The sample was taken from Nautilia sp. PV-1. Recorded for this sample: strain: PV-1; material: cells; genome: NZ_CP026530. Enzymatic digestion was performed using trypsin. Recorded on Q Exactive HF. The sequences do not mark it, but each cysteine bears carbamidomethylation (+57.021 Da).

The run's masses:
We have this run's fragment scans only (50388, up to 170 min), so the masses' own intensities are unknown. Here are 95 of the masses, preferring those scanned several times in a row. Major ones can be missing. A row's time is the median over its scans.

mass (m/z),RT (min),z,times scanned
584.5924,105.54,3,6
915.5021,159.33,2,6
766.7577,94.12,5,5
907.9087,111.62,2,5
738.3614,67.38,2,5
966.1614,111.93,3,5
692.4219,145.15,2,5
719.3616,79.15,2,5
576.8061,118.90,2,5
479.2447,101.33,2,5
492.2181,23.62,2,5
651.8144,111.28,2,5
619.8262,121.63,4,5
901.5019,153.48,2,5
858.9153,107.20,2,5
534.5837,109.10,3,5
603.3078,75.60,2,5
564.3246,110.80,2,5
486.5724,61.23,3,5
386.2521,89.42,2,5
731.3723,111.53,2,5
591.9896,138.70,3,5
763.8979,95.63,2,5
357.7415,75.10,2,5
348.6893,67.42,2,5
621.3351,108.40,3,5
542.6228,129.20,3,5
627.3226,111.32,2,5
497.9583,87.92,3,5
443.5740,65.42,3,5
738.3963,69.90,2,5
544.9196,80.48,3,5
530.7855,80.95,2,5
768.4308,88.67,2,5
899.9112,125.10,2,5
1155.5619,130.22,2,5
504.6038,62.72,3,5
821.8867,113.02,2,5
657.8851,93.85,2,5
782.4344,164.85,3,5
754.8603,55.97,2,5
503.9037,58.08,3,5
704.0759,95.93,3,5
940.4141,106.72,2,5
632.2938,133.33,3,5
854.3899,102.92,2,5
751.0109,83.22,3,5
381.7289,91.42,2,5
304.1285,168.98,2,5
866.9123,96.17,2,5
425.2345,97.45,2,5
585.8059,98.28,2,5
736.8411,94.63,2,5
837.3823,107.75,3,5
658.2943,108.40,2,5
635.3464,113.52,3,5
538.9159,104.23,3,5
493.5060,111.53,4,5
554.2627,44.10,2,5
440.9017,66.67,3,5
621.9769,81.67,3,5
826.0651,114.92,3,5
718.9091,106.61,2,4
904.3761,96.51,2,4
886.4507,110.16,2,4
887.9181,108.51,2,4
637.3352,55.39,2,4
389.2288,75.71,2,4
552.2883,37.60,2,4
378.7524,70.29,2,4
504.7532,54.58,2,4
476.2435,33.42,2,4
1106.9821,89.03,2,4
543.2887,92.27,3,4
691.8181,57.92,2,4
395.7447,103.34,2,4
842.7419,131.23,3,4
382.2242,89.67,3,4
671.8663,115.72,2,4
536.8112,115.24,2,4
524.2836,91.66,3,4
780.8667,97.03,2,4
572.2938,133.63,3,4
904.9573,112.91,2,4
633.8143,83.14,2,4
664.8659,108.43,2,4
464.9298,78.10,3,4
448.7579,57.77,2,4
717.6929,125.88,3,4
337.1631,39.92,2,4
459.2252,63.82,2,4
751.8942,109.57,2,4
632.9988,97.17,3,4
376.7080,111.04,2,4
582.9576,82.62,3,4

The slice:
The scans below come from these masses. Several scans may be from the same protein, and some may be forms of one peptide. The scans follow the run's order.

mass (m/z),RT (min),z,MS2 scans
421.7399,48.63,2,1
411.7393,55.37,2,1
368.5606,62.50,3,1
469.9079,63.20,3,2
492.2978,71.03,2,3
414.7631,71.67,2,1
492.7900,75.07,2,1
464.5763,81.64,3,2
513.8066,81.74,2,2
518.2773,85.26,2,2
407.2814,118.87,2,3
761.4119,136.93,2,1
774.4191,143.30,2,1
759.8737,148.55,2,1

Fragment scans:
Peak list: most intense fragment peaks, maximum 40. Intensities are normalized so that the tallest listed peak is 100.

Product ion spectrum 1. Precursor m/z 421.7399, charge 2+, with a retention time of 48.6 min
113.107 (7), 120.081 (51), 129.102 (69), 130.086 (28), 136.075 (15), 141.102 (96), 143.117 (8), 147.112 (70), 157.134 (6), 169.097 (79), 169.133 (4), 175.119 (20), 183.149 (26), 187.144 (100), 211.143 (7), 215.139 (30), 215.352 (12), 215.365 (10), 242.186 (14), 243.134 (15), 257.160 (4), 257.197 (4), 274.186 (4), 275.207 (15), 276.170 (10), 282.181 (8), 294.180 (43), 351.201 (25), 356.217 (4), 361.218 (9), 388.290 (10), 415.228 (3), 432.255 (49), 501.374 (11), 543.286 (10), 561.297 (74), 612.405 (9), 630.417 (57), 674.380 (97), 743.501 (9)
Identified fragments: [(175.119, "y1 +R"), (274.186, "y2 +V"), (361.218, "y3 +S"), (432.255, "y4 +A"), (561.297, "y5 +E"), (674.380, "y6 +L"), (169.097, "b2 +(+26)-AA"), (282.181, "b3 +L"), (257.160, "y2-NH3"), (415.228, "y4-NH3"), (543.286, "y5-H2O"), (141.102, "a2"), (215.139, "int(LE-CO)"), (243.134, "int(LE)")]
Plausible peptides:
* (+26)-AALEASVR (confidence 85%)
* something unlisted (confidence 15%)
Protein: Enoyl-[acyl-carrier-protein] reductase [NADH] (NAMH_0465, B9L8C5, Nautilia profundicola)

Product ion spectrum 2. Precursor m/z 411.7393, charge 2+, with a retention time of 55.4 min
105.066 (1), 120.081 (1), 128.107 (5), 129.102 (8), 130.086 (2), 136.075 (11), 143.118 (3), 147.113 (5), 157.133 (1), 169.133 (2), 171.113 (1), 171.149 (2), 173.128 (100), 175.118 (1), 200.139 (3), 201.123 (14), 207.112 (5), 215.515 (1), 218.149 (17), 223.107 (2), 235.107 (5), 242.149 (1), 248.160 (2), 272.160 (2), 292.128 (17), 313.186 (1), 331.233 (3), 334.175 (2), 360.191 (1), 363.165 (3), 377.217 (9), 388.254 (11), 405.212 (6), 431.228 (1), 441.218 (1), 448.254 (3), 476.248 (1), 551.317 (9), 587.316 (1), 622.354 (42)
Identified fragments: [(147.113, "y1 +K"), (218.149, "y2 +A"), (331.233, "y3 +I"), (388.254, "y4 +G"), (551.317, "y5 +Y"), (622.354, "y6 +A"), (201.123, "b2 +SI"), (272.160, "b3 +A"), (129.102, "y1-H2O"), (130.086, "y1-NH3"), (200.139, "y2-H2O"), (587.316, "b6-H2O"), (173.128, "a2"), (143.118, "int(GI-CO)"), (171.113, "int(GI)"), (207.112, "int(AY-CO)"), (235.107, "int(AY)"), (242.149, "int(GIA)"), (292.128, "int(AYG)"), (334.175, "int(YGI)"), (405.212, "int(IAYG)"), (136.075, "imm(Y)")]
Plausible peptides:
* SIAYGIAK (confidence 99%)
Protein: Enoyl-[acyl-carrier-protein] reductase [NADH] (NAMH_0465, B9L8C5, Nautilia profundicola)

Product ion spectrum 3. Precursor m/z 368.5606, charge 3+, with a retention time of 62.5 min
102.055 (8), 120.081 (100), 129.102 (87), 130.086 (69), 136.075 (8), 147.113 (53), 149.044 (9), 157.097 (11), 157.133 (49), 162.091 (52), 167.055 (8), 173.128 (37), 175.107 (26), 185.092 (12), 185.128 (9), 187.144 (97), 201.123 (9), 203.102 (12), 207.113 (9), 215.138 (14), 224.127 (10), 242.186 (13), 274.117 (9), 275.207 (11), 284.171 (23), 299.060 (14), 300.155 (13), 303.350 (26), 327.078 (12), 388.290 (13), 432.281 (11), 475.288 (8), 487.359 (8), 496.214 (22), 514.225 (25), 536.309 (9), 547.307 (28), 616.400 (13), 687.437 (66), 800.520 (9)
Identified fragments: [(147.113, "y1 +K"), (275.207, "y2 +K"), (388.290, "y3 +I"), (487.359, "y4 +V"), (616.400, "y5 +E"), (687.437, "y6 +A"), (800.520, "y7 +L"), (203.102, "b2 +TT"), (129.102, "y1-H2O"), (130.086, "y1-NH3"), (185.092, "b2-H2O"), (175.107, "a2"), (300.155, "int(AEV)"), (102.055, "imm(E)")]
Plausible peptides:
* TTTLAEVIKK (confidence 99%)
Protein: DNA helicase (NAMH_1081, B9LA22, Nautilia profundicola)

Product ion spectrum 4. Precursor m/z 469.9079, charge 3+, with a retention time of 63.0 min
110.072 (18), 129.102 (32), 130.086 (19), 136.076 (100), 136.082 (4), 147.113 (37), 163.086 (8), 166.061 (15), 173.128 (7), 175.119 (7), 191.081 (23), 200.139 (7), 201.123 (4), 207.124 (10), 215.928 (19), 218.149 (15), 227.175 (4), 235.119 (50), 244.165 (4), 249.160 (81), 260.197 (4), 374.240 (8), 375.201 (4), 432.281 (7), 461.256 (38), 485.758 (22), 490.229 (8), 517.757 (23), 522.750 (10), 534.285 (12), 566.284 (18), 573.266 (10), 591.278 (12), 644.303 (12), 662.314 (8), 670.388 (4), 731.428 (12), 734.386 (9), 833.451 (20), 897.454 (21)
Identified fragments: [(147.113, "y1 +K"), (218.149, "y2 +A"), (374.240, "y4 +GV"), (734.386, "y7 +NVM(ox)"), (897.454, "y8 +Y"), (517.757, "y9^2 +H"), (566.284, "y10^2 +P"), (129.102, "y1-H2O"), (130.086, "y1-NH3"), (200.139, "y2-H2O"), (201.123, "y2-NH3"), (670.388, "y7-CH4SO"), (833.451, "y8-CH4SO"), (485.758, "y9-CH4SO^2"), (534.285, "y10-CH4SO^2"), (249.160, "a2"), (207.124, "int(PH-CO)"), (235.119, "int(PH)"), (110.072, "imm(H)"), (136.076, "imm(Y)")]
Plausible peptides:
* YIPHYNVM(ox)GVAK (confidence 99%)
Protein: Enoyl-[acyl-carrier-protein] reductase [NADH] (NAMH_0465, B9L8C5, Nautilia profundicola)

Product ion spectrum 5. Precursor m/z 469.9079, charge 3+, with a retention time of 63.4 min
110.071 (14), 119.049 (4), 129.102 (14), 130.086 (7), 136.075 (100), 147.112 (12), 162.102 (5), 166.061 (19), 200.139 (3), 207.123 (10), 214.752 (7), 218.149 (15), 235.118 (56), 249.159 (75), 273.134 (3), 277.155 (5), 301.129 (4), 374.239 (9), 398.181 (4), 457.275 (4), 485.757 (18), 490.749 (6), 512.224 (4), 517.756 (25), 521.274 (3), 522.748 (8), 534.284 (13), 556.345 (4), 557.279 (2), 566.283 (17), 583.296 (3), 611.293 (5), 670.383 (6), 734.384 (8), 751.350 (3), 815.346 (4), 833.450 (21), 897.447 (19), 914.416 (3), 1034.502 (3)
Same precursor as scan 4 and at about the same time. Recurring here: scan 4's y1, y2, y4, y7, y8, y9^2 and y10^2.
Identified fragments: [(147.112, "y1 +K"), (218.149, "y2 +A"), (374.239, "y4 +GV"), (521.274, "y5 +M(ox)"), (734.384, "y7 +NV"), (897.447, "y8 +Y"), (1034.502, "y9 +H"), (517.756, "y9^2"), (566.283, "y10^2 +P"), (277.155, "b2 +YI"), (129.102, "y1-H2O"), (130.086, "y1-NH3"), (200.139, "y2-H2O"), (457.275, "y5-CH4SO"), (556.345, "y6-CH4SO"), (670.383, "y7-CH4SO"), (833.450, "y8-CH4SO"), (485.757, "y9-CH4SO^2"), (534.284, "y10-CH4SO^2"), (249.159, "a2"), (207.123, "int(PH-CO)"), (235.118, "int(PH)"), (273.134, "int(HY-CO)"), (301.129, "int(HY)"), (398.181, "int(PHY)"), (512.224, "int(PHYN)"), (611.293, "int(PHYNV)"), (110.071, "imm(H)"), (136.075, "imm(Y)")]
Plausible peptides:
* YIPHYNVM(ox)GVAK (confidence 99%)
Protein: Enoyl-[acyl-carrier-protein] reductase [NADH] (NAMH_0465, B9L8C5, Nautilia profundicola)

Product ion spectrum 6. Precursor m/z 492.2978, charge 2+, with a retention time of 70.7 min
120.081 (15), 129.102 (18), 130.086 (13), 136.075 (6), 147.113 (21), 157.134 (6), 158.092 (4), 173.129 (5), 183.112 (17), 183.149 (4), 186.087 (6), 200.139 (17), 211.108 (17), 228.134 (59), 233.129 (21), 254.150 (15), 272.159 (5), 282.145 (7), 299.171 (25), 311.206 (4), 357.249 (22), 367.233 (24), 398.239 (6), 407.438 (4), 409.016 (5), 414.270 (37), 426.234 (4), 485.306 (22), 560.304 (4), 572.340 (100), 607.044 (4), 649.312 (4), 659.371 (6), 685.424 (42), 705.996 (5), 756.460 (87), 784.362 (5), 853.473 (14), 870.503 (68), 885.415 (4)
Identified fragments: [(147.113, "y1 +K"), (357.249, "y3 +PI"), (414.270, "y4 +G"), (485.306, "y5 +A"), (572.340, "y6 +S"), (685.424, "y7 +L"), (756.460, "y8 +A"), (870.503, "y9 +N"), (228.134, "b2 +IN"), (299.171, "b3 +A"), (129.102, "y1-H2O"), (130.086, "y1-NH3"), (853.473, "y9-NH3"), (211.108, "b2-NH3"), (282.145, "b3-NH3"), (200.139, "a2"), (158.092, "int(NA-CO)"), (186.087, "int(NA)"), (254.150, "int(ALS-H2O)"), (272.159, "int(ALS)")]
Plausible peptides:
* INALSAGPIK (confidence 99%)
Protein: Enoyl-[acyl-carrier-protein] reductase [NADH] (NAMH_0465, B9L8C5, Nautilia profundicola)

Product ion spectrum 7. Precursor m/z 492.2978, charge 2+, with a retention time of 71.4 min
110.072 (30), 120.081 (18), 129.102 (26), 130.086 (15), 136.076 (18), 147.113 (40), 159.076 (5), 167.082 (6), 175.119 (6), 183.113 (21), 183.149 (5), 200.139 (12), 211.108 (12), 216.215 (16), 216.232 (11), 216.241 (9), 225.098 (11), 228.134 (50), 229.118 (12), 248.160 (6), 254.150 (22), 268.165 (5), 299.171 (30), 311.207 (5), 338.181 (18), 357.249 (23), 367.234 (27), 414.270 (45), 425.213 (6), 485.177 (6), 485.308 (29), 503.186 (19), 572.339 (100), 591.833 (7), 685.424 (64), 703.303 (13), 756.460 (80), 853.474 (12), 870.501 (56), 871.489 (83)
The same precursor as scan 6. Shared peaks include scan 6's y1, y3, y4, y5, y6, y7, y8 and y9.
Identified fragments: [(147.113, "y1 +K"), (357.249, "y3 +PI"), (414.270, "y4 +G"), (485.308, "y5 +A"), (572.339, "y6 +S"), (685.424, "y7 +L"), (756.460, "y8 +A"), (870.501, "y9 +N"), (228.134, "b2 +IN"), (299.171, "b3 +A"), (129.102, "y1-H2O"), (130.086, "y1-NH3"), (853.474, "y9-NH3"), (211.108, "b2-NH3"), (200.139, "a2"), (159.076, "int(SA)"), (268.165, "int(GPI)")]
Plausible peptides:
* INALSAGPIK (confidence 99%)
Protein: Enoyl-[acyl-carrier-protein] reductase [NADH] (NAMH_0465, B9L8C5, Nautilia profundicola)

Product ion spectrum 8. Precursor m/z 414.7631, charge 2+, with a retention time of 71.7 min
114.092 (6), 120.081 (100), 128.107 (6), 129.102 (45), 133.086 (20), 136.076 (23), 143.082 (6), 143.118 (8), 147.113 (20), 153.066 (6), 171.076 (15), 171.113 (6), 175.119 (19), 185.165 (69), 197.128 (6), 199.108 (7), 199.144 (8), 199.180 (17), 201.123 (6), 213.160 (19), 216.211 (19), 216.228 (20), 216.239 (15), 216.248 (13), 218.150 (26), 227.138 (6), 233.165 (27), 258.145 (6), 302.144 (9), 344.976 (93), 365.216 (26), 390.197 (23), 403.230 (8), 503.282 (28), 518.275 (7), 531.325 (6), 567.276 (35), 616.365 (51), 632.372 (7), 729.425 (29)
Identified fragments: [(147.113, "y1 +K"), (218.150, "y2 +A"), (390.197, "y4 +GD"), (503.282, "y5 +I"), (616.365, "y6 +I"), (213.160, "b2 +LV"), (129.102, "y1-H2O"), (201.123, "y2-NH3"), (185.165, "a2")]
Plausible peptides:
* LVIIGDAK (confidence 85%)
* something unlisted (confidence 15%)
Protein: DNA helicase (NAMH_1081, B9LA22, Nautilia profundicola)

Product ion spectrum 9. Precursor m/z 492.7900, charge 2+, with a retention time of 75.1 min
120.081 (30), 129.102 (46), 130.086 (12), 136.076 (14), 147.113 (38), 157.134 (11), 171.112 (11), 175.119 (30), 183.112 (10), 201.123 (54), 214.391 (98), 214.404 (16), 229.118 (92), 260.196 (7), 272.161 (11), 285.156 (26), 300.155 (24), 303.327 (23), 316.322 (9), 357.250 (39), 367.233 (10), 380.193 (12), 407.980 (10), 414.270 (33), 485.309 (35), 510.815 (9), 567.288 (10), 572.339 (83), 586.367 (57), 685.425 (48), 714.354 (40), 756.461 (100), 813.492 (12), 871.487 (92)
Compared with scan 6, this peptide measures about 0.98 Da heavier. Shared peaks include scan 6's y1, y3, y4, y5, y6, y7 and y8. Moved by the same mass: that scan's b2 to 229.118, b3 to 300.155, y9 to 871.487.
Identified fragments: [(147.113, "y1 +K"), (260.196, "y2 +I"), (357.250, "y3 +P"), (414.270, "y4 +G"), (485.309, "y5 +A"), (572.339, "y6 +S"), (685.425, "y7 +L"), (756.461, "y8 +A"), (871.487, "y9 +N(deam)"), (229.118, "b2 +IN(deam)"), (300.155, "b3 +A"), (129.102, "y1-H2O"), (130.086, "y1-NH3"), (201.123, "a2"), (272.161, "a3")]
Plausible peptides:
* IN(deam)ALSAGPIK (confidence 99%)
Protein: Enoyl-[acyl-carrier-protein] reductase [NADH] (NAMH_0465, B9L8C5, Nautilia profundicola)

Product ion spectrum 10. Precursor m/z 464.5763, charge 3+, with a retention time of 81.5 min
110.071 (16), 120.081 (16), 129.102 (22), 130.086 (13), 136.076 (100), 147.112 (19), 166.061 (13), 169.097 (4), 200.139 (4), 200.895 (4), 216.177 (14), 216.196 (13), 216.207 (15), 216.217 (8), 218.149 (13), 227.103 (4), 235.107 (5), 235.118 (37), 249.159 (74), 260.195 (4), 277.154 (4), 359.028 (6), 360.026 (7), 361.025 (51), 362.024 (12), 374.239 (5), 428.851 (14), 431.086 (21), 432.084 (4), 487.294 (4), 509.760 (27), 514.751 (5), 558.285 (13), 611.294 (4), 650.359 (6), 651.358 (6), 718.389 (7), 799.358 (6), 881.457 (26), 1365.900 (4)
Against scan 4, this peptide measures about 15.99 Da lighter. The peaks in common include that scan's y1, y2 and y4. Shifted by that mass, divided by the ion's charge: scan 4's y7 to 718.389, y8 to 881.457, y9^2 to 509.760, y10^2 to 558.285.
Identified fragments: [(147.112, "y1 +K"), (218.149, "y2 +A"), (374.239, "y4 +GV"), (718.389, "y7 +NVM"), (881.457, "y8 +Y"), (509.760, "y9^2 +H"), (558.285, "y10^2 +P"), (277.154, "b2 +YI"), (129.102, "y1-H2O"), (130.086, "y1-NH3"), (200.139, "y2-H2O"), (249.159, "a2"), (235.118, "int(PH)"), (611.294, "int(PHYNV)"), (110.071, "imm(H)"), (136.076, "imm(Y)")]
Plausible peptides:
* YIPHYNVMGVAK (confidence 99%)
Protein: Enoyl-[acyl-carrier-protein] reductase [NADH] (NAMH_0465, B9L8C5, Nautilia profundicola)

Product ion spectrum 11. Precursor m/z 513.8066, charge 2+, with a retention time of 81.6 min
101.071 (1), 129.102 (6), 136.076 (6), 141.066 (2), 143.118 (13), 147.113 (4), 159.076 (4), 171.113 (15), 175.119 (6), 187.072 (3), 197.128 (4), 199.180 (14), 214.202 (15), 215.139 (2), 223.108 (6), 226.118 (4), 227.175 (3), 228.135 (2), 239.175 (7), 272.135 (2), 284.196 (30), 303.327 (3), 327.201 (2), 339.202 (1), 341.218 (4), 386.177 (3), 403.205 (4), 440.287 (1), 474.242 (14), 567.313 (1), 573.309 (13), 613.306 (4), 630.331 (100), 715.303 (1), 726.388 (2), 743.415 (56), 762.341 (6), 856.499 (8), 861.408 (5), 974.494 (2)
Identified fragments: [(175.119, "y1 +R"), (403.205, "y3 +NN"), (474.242, "y4 +A"), (573.309, "y5 +V"), (630.331, "y6 +G"), (743.415, "y7 +I"), (856.499, "y8 +I"), (171.113, "b2 +GL"), (284.196, "b3 +I"), (272.135, "y2-NH3"), (386.177, "y3-NH3"), (613.306, "y6-NH3"), (726.388, "y7-NH3"), (143.118, "a2"), (199.180, "int(LI-CO)"), (227.175, "int(LI)"), (228.135, "int(GVA)"), (341.218, "int(IGVA)")]
Plausible peptides:
* GLIIGVANNR (confidence 99%)
Protein: Enoyl-[acyl-carrier-protein] reductase [NADH] (NAMH_0465, B9L8C5, Nautilia profundicola)

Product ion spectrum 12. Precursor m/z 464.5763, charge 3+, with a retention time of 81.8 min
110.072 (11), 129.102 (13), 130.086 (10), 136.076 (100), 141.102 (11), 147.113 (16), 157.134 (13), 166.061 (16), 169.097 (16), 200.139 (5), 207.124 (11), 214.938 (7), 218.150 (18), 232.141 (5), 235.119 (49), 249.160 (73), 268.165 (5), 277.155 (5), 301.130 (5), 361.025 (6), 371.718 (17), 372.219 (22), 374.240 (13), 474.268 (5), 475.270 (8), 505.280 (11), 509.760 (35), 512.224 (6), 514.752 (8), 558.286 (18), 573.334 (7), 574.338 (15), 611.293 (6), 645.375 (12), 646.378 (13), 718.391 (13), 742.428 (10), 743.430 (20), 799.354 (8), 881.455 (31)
The same precursor as scan 10 and at about the same time. The peaks in common include that scan's b2, y1, y2, y4, y7, y8, y9^2 and y10^2.
Identified fragments: [(147.113, "y1 +K"), (218.150, "y2 +A"), (374.240, "y4 +GV"), (505.280, "y5 +M"), (718.391, "y7 +NV"), (881.455, "y8 +Y"), (509.760, "y9^2 +H"), (558.286, "y10^2 +P"), (277.155, "b2 +YI"), (129.102, "y1-H2O"), (130.086, "y1-NH3"), (200.139, "y2-H2O"), (249.160, "a2"), (207.124, "int(PH-CO)"), (235.119, "int(PH)"), (301.130, "int(HY)"), (512.224, "int(PHYN)"), (611.293, "int(PHYNV)"), (110.072, "imm(H)"), (136.076, "imm(Y)")]
Plausible peptides:
* YIPHYNVMGVAK (confidence 99%)
Protein: Enoyl-[acyl-carrier-protein] reductase [NADH] (NAMH_0465, B9L8C5, Nautilia profundicola)

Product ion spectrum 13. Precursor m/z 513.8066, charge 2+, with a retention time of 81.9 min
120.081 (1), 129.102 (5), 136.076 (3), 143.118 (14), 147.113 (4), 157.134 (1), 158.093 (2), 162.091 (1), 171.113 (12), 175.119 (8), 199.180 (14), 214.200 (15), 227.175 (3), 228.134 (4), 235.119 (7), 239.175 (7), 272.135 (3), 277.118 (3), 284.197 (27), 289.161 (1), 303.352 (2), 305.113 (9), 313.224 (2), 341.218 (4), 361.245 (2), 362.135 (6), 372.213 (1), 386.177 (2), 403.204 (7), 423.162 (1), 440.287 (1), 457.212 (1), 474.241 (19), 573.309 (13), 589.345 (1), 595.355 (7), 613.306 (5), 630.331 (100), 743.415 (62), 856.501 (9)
Same precursor as scan 11 and at about the same time. Recurring here: scan 11's b3, y1, y3, y4, y5, y6, y7 and y8.
Identified fragments: [(175.119, "y1 +R"), (289.161, "y2 +N"), (403.204, "y3 +N"), (474.241, "y4 +A"), (573.309, "y5 +V"), (630.331, "y6 +G"), (743.415, "y7 +I"), (372.213, "y7^2"), (856.501, "y8 +I"), (171.113, "b2 +GL"), (284.197, "b3 +I"), (158.093, "y1-NH3"), (272.135, "y2-NH3"), (386.177, "y3-NH3"), (457.212, "y4-NH3"), (613.306, "y6-NH3"), (143.118, "a2"), (199.180, "int(LI-CO)"), (227.175, "int(LI)"), (228.134, "int(GVA)"), (341.218, "int(IGVA)")]
Plausible peptides:
* GLIIGVANNR (confidence 99%)
Protein: Enoyl-[acyl-carrier-protein] reductase [NADH] (NAMH_0465, B9L8C5, Nautilia profundicola)

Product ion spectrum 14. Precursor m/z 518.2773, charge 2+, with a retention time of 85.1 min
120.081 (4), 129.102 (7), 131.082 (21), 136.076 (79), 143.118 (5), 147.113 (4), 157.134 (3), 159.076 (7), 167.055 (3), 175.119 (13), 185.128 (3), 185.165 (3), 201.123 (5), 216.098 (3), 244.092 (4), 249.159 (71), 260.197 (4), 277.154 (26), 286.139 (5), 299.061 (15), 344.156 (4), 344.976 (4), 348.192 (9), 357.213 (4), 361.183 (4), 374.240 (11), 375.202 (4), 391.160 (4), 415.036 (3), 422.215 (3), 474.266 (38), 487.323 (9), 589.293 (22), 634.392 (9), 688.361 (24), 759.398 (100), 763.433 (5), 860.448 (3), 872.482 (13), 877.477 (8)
Identified fragments: [(175.119, "y1 +R"), (361.183, "y3 +GE"), (474.266, "y4 +L"), (589.293, "y5 +D"), (688.361, "y6 +V"), (759.398, "y7 +A"), (872.482, "y8 +L"), (277.154, "b2 +YL"), (348.192, "b3 +A"), (344.156, "y3-NH3"), (249.159, "a2"), (157.134, "int(LA-CO)"), (185.128, "int(LA)"), (286.139, "int(AVD)"), (136.076, "imm(Y)")]
Plausible peptides:
* YLAVDLGER (confidence 99%)
Protein: Enoyl-[acyl-carrier-protein] reductase [NADH] (NAMH_0465, B9L8C5, Nautilia profundicola)

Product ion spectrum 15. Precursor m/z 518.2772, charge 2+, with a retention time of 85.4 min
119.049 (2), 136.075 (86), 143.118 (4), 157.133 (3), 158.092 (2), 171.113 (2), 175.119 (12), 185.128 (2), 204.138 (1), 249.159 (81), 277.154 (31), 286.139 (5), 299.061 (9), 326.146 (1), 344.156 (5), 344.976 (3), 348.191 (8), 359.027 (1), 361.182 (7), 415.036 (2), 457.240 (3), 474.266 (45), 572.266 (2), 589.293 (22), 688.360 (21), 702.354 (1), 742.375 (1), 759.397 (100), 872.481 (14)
The same precursor as scan 14 and at about the same time. Shared peaks include scan 14's b3, y1, y3, y4, y5, y6, y7 and y8.
Identified fragments: [(175.119, "y1 +R"), (361.182, "y3 +GE"), (474.266, "y4 +L"), (589.293, "y5 +D"), (688.360, "y6 +V"), (759.397, "y7 +A"), (872.481, "y8 +L"), (277.154, "b2 +YL"), (348.191, "b3 +A"), (158.092, "y1-NH3"), (344.156, "y3-NH3"), (457.240, "y4-NH3"), (572.266, "y5-NH3"), (742.375, "y7-NH3"), (249.159, "a2"), (143.118, "int(AV-CO)"), (157.133, "int(LA-CO)"), (171.113, "int(AV)"), (185.128, "int(LA)"), (286.139, "int(AVD)"), (136.075, "imm(Y)")]
Plausible peptides:
* YLAVDLGER (confidence 99%)
Protein: Enoyl-[acyl-carrier-protein] reductase [NADH] (NAMH_0465, B9L8C5, Nautilia profundicola)

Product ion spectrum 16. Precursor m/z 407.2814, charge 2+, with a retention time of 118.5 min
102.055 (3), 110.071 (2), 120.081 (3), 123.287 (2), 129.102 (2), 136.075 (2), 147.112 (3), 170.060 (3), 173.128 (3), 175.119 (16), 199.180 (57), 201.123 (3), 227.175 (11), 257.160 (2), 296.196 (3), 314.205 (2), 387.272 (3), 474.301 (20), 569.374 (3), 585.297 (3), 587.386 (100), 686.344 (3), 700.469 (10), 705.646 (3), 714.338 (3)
Identified fragments: [(175.119, "y1 +R"), (387.272, "y3 +LV"), (474.301, "y4 +S"), (587.386, "y5 +L"), (700.469, "y6 +I"), (227.175, "b2 +LI"), (257.160, "y2-NH3"), (569.374, "y5-H2O"), (199.180, "a2"), (173.128, "int(LS-CO)"), (201.123, "int(LS)"), (296.196, "int(ILS-H2O)"), (314.205, "int(ILS)")]
Plausible peptides:
* LILSLVR (confidence 50%)
* IILSLVR (confidence 50%)
Leucine and isoleucine cannot be told apart here.
Protein: DNA helicase (NAMH_1081, B9LA22, Nautilia profundicola)

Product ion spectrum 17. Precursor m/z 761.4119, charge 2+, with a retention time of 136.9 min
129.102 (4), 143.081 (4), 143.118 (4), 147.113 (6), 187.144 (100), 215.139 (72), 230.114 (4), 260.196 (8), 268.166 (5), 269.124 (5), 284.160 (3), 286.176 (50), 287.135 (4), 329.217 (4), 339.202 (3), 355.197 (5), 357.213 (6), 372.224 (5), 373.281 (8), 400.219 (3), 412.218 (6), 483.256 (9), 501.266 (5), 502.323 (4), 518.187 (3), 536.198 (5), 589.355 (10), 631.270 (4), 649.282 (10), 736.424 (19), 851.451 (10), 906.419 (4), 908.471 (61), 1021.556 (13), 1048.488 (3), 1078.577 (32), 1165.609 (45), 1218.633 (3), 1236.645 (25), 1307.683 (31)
Identified fragments: [(147.113, "y1 +K"), (260.196, "y2 +L"), (373.281, "y3 +I"), (502.323, "y4 +E"), (589.355, "y5 +S"), (736.424, "y6 +F"), (851.451, "y7 +D"), (908.471, "y8 +G"), (1021.556, "y9 +I"), (1078.577, "y10 +G"), (1165.609, "y11 +S"), (1236.645, "y12 +A"), (1307.683, "y13 +A"), (215.139, "b2 +TL"), (286.176, "b3 +A"), (357.213, "b4 +A"), (501.266, "b6 +SG"), (129.102, "y1-H2O"), (1218.633, "y12-H2O"), (268.166, "b3-H2O"), (339.202, "b4-H2O"), (483.256, "b6-H2O"), (187.144, "a2"), (329.217, "a4"), (143.081, "int(AA)"), (230.114, "int(AAS)"), (287.135, "int(AASG)")]
Plausible peptides:
* TLAASGIGDFSEILK (confidence 99%)
Protein: Enoyl-[acyl-carrier-protein] reductase [NADH] (NAMH_0465, B9L8C5, Nautilia profundicola)

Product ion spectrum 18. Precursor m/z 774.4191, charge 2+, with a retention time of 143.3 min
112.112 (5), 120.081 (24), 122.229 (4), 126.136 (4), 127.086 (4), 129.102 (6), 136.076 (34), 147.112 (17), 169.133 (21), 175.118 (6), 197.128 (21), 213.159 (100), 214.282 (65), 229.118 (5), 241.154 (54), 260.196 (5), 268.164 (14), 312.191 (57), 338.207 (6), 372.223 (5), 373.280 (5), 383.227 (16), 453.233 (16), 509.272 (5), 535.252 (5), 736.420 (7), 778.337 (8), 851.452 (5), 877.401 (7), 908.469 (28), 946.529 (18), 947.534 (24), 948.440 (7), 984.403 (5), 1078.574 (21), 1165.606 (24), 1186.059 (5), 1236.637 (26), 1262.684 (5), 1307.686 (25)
Relative to scan 17, the neutral mass is about 26.01 Da heavier. The peaks in common include scan 17's y3, y6, y7, y8, y10, y11, y12 and y13. Shifted by that mass: that scan's b2 to 241.154, b3 to 312.191, b4 to 383.227.
Identified fragments: [(147.112, "y1 +K"), (260.196, "y2 +L"), (373.280, "y3 +I"), (736.420, "y6 +FSE"), (851.452, "y7 +D"), (908.469, "y8 +G"), (1078.574, "y10 +GI"), (1165.606, "y11 +S"), (1236.637, "y12 +A"), (1307.686, "y13 +A"), (241.154, "b2 +(+26)-TL"), (312.191, "b3 +A"), (383.227, "b4 +A"), (129.102, "y1-H2O"), (509.272, "b6-H2O"), (213.159, "a2"), (120.081, "imm(F)")]
Plausible peptides:
* (+26)-TLAASGIGDFSEILK (confidence 85%)
* something unlisted (confidence 15%)
Protein: Enoyl-[acyl-carrier-protein] reductase [NADH] (NAMH_0465, B9L8C5, Nautilia profundicola)

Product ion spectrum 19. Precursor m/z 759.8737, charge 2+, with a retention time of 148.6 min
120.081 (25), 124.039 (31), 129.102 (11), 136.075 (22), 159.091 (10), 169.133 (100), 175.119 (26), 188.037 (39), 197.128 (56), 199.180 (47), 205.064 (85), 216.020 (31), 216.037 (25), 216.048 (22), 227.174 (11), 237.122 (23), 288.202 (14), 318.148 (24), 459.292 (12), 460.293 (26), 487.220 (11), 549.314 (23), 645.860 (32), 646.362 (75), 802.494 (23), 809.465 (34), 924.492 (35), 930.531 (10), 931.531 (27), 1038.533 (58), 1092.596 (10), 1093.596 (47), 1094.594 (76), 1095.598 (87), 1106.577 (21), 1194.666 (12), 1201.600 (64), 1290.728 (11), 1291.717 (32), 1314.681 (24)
Identified fragments: [(175.119, "y1 +R"), (288.202, "y2 +L"), (549.314, "y4 +NF"), (809.465, "y6 +FL"), (924.492, "y7 +D"), (1038.533, "y8 +N"), (1201.600, "y9 +Y"), (1314.681, "y10 +I"), (205.064, "b2 +GM(ox)"), (318.148, "b3 +I"), (120.081, "imm(F)"), (136.075, "imm(Y)")]
Plausible peptides:
* GM(ox)IYNDFLNFLR (confidence 99%)
Protein: DUF3293 domain-containing protein (NAMH_0661, B9L8W5, Nautilia profundicola)

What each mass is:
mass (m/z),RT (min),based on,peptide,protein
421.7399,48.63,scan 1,(+26)-AALEASVR,Enoyl-[acyl-carrier-protein] reductase [NADH] (B9L8C5)
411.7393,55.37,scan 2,SIAYGIAK,Enoyl-[acyl-carrier-protein] reductase [NADH] (B9L8C5)
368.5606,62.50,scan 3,TTTLAEVIKK,DNA helicase (B9LA22)
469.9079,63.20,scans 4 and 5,YIPHYNVM(ox)GVAK,Enoyl-[acyl-carrier-protein] reductase [NADH] (B9L8C5)
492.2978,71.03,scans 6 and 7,INALSAGPIK,Enoyl-[acyl-carrier-protein] reductase [NADH] (B9L8C5)
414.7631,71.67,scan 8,LVIIGDAK,DNA helicase (B9LA22)
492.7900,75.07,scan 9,IN(deam)ALSAGPIK,Enoyl-[acyl-carrier-protein] reductase [NADH] (B9L8C5)
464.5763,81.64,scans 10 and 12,YIPHYNVMGVAK,Enoyl-[acyl-carrier-protein] reductase [NADH] (B9L8C5)
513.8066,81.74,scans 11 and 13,GLIIGVANNR,Enoyl-[acyl-carrier-protein] reductase [NADH] (B9L8C5)
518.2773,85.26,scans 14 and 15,YLAVDLGER,Enoyl-[acyl-carrier-protein] reductase [NADH] (B9L8C5)
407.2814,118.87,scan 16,LILSLVR (I or L uncertain),DNA helicase (B9LA22)
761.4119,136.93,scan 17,TLAASGIGDFSEILK,Enoyl-[acyl-carrier-protein] reductase [NADH] (B9L8C5)
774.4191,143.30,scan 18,(+26)-TLAASGIGDFSEILK,Enoyl-[acyl-carrier-protein] reductase [NADH] (B9L8C5)
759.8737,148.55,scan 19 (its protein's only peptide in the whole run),GM(ox)IYNDFLNFLR,DUF3293 domain-containing protein (B9L8W5) (rests on one peptide)

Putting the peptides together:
- Scans 1, 2, 4, 5, 6, 7, 9, 10, 11, 12, 13, 14, 15, 17 and 18: 7 peptides of Enoyl-[acyl-carrier-protein] reductase [NADH] (NAMH_0465, B9L8C5, Nautilia profundicola). These scans cover residues 8-25, 150-178 and 182-206 of its 259 residues.
- Scans 3, 8 and 16: 3 peptides of DNA helicase (NAMH_1081, B9LA22, Nautilia profundicola). These scans cover residues 202-211, 584-590 and 617-624 of its 648 residues.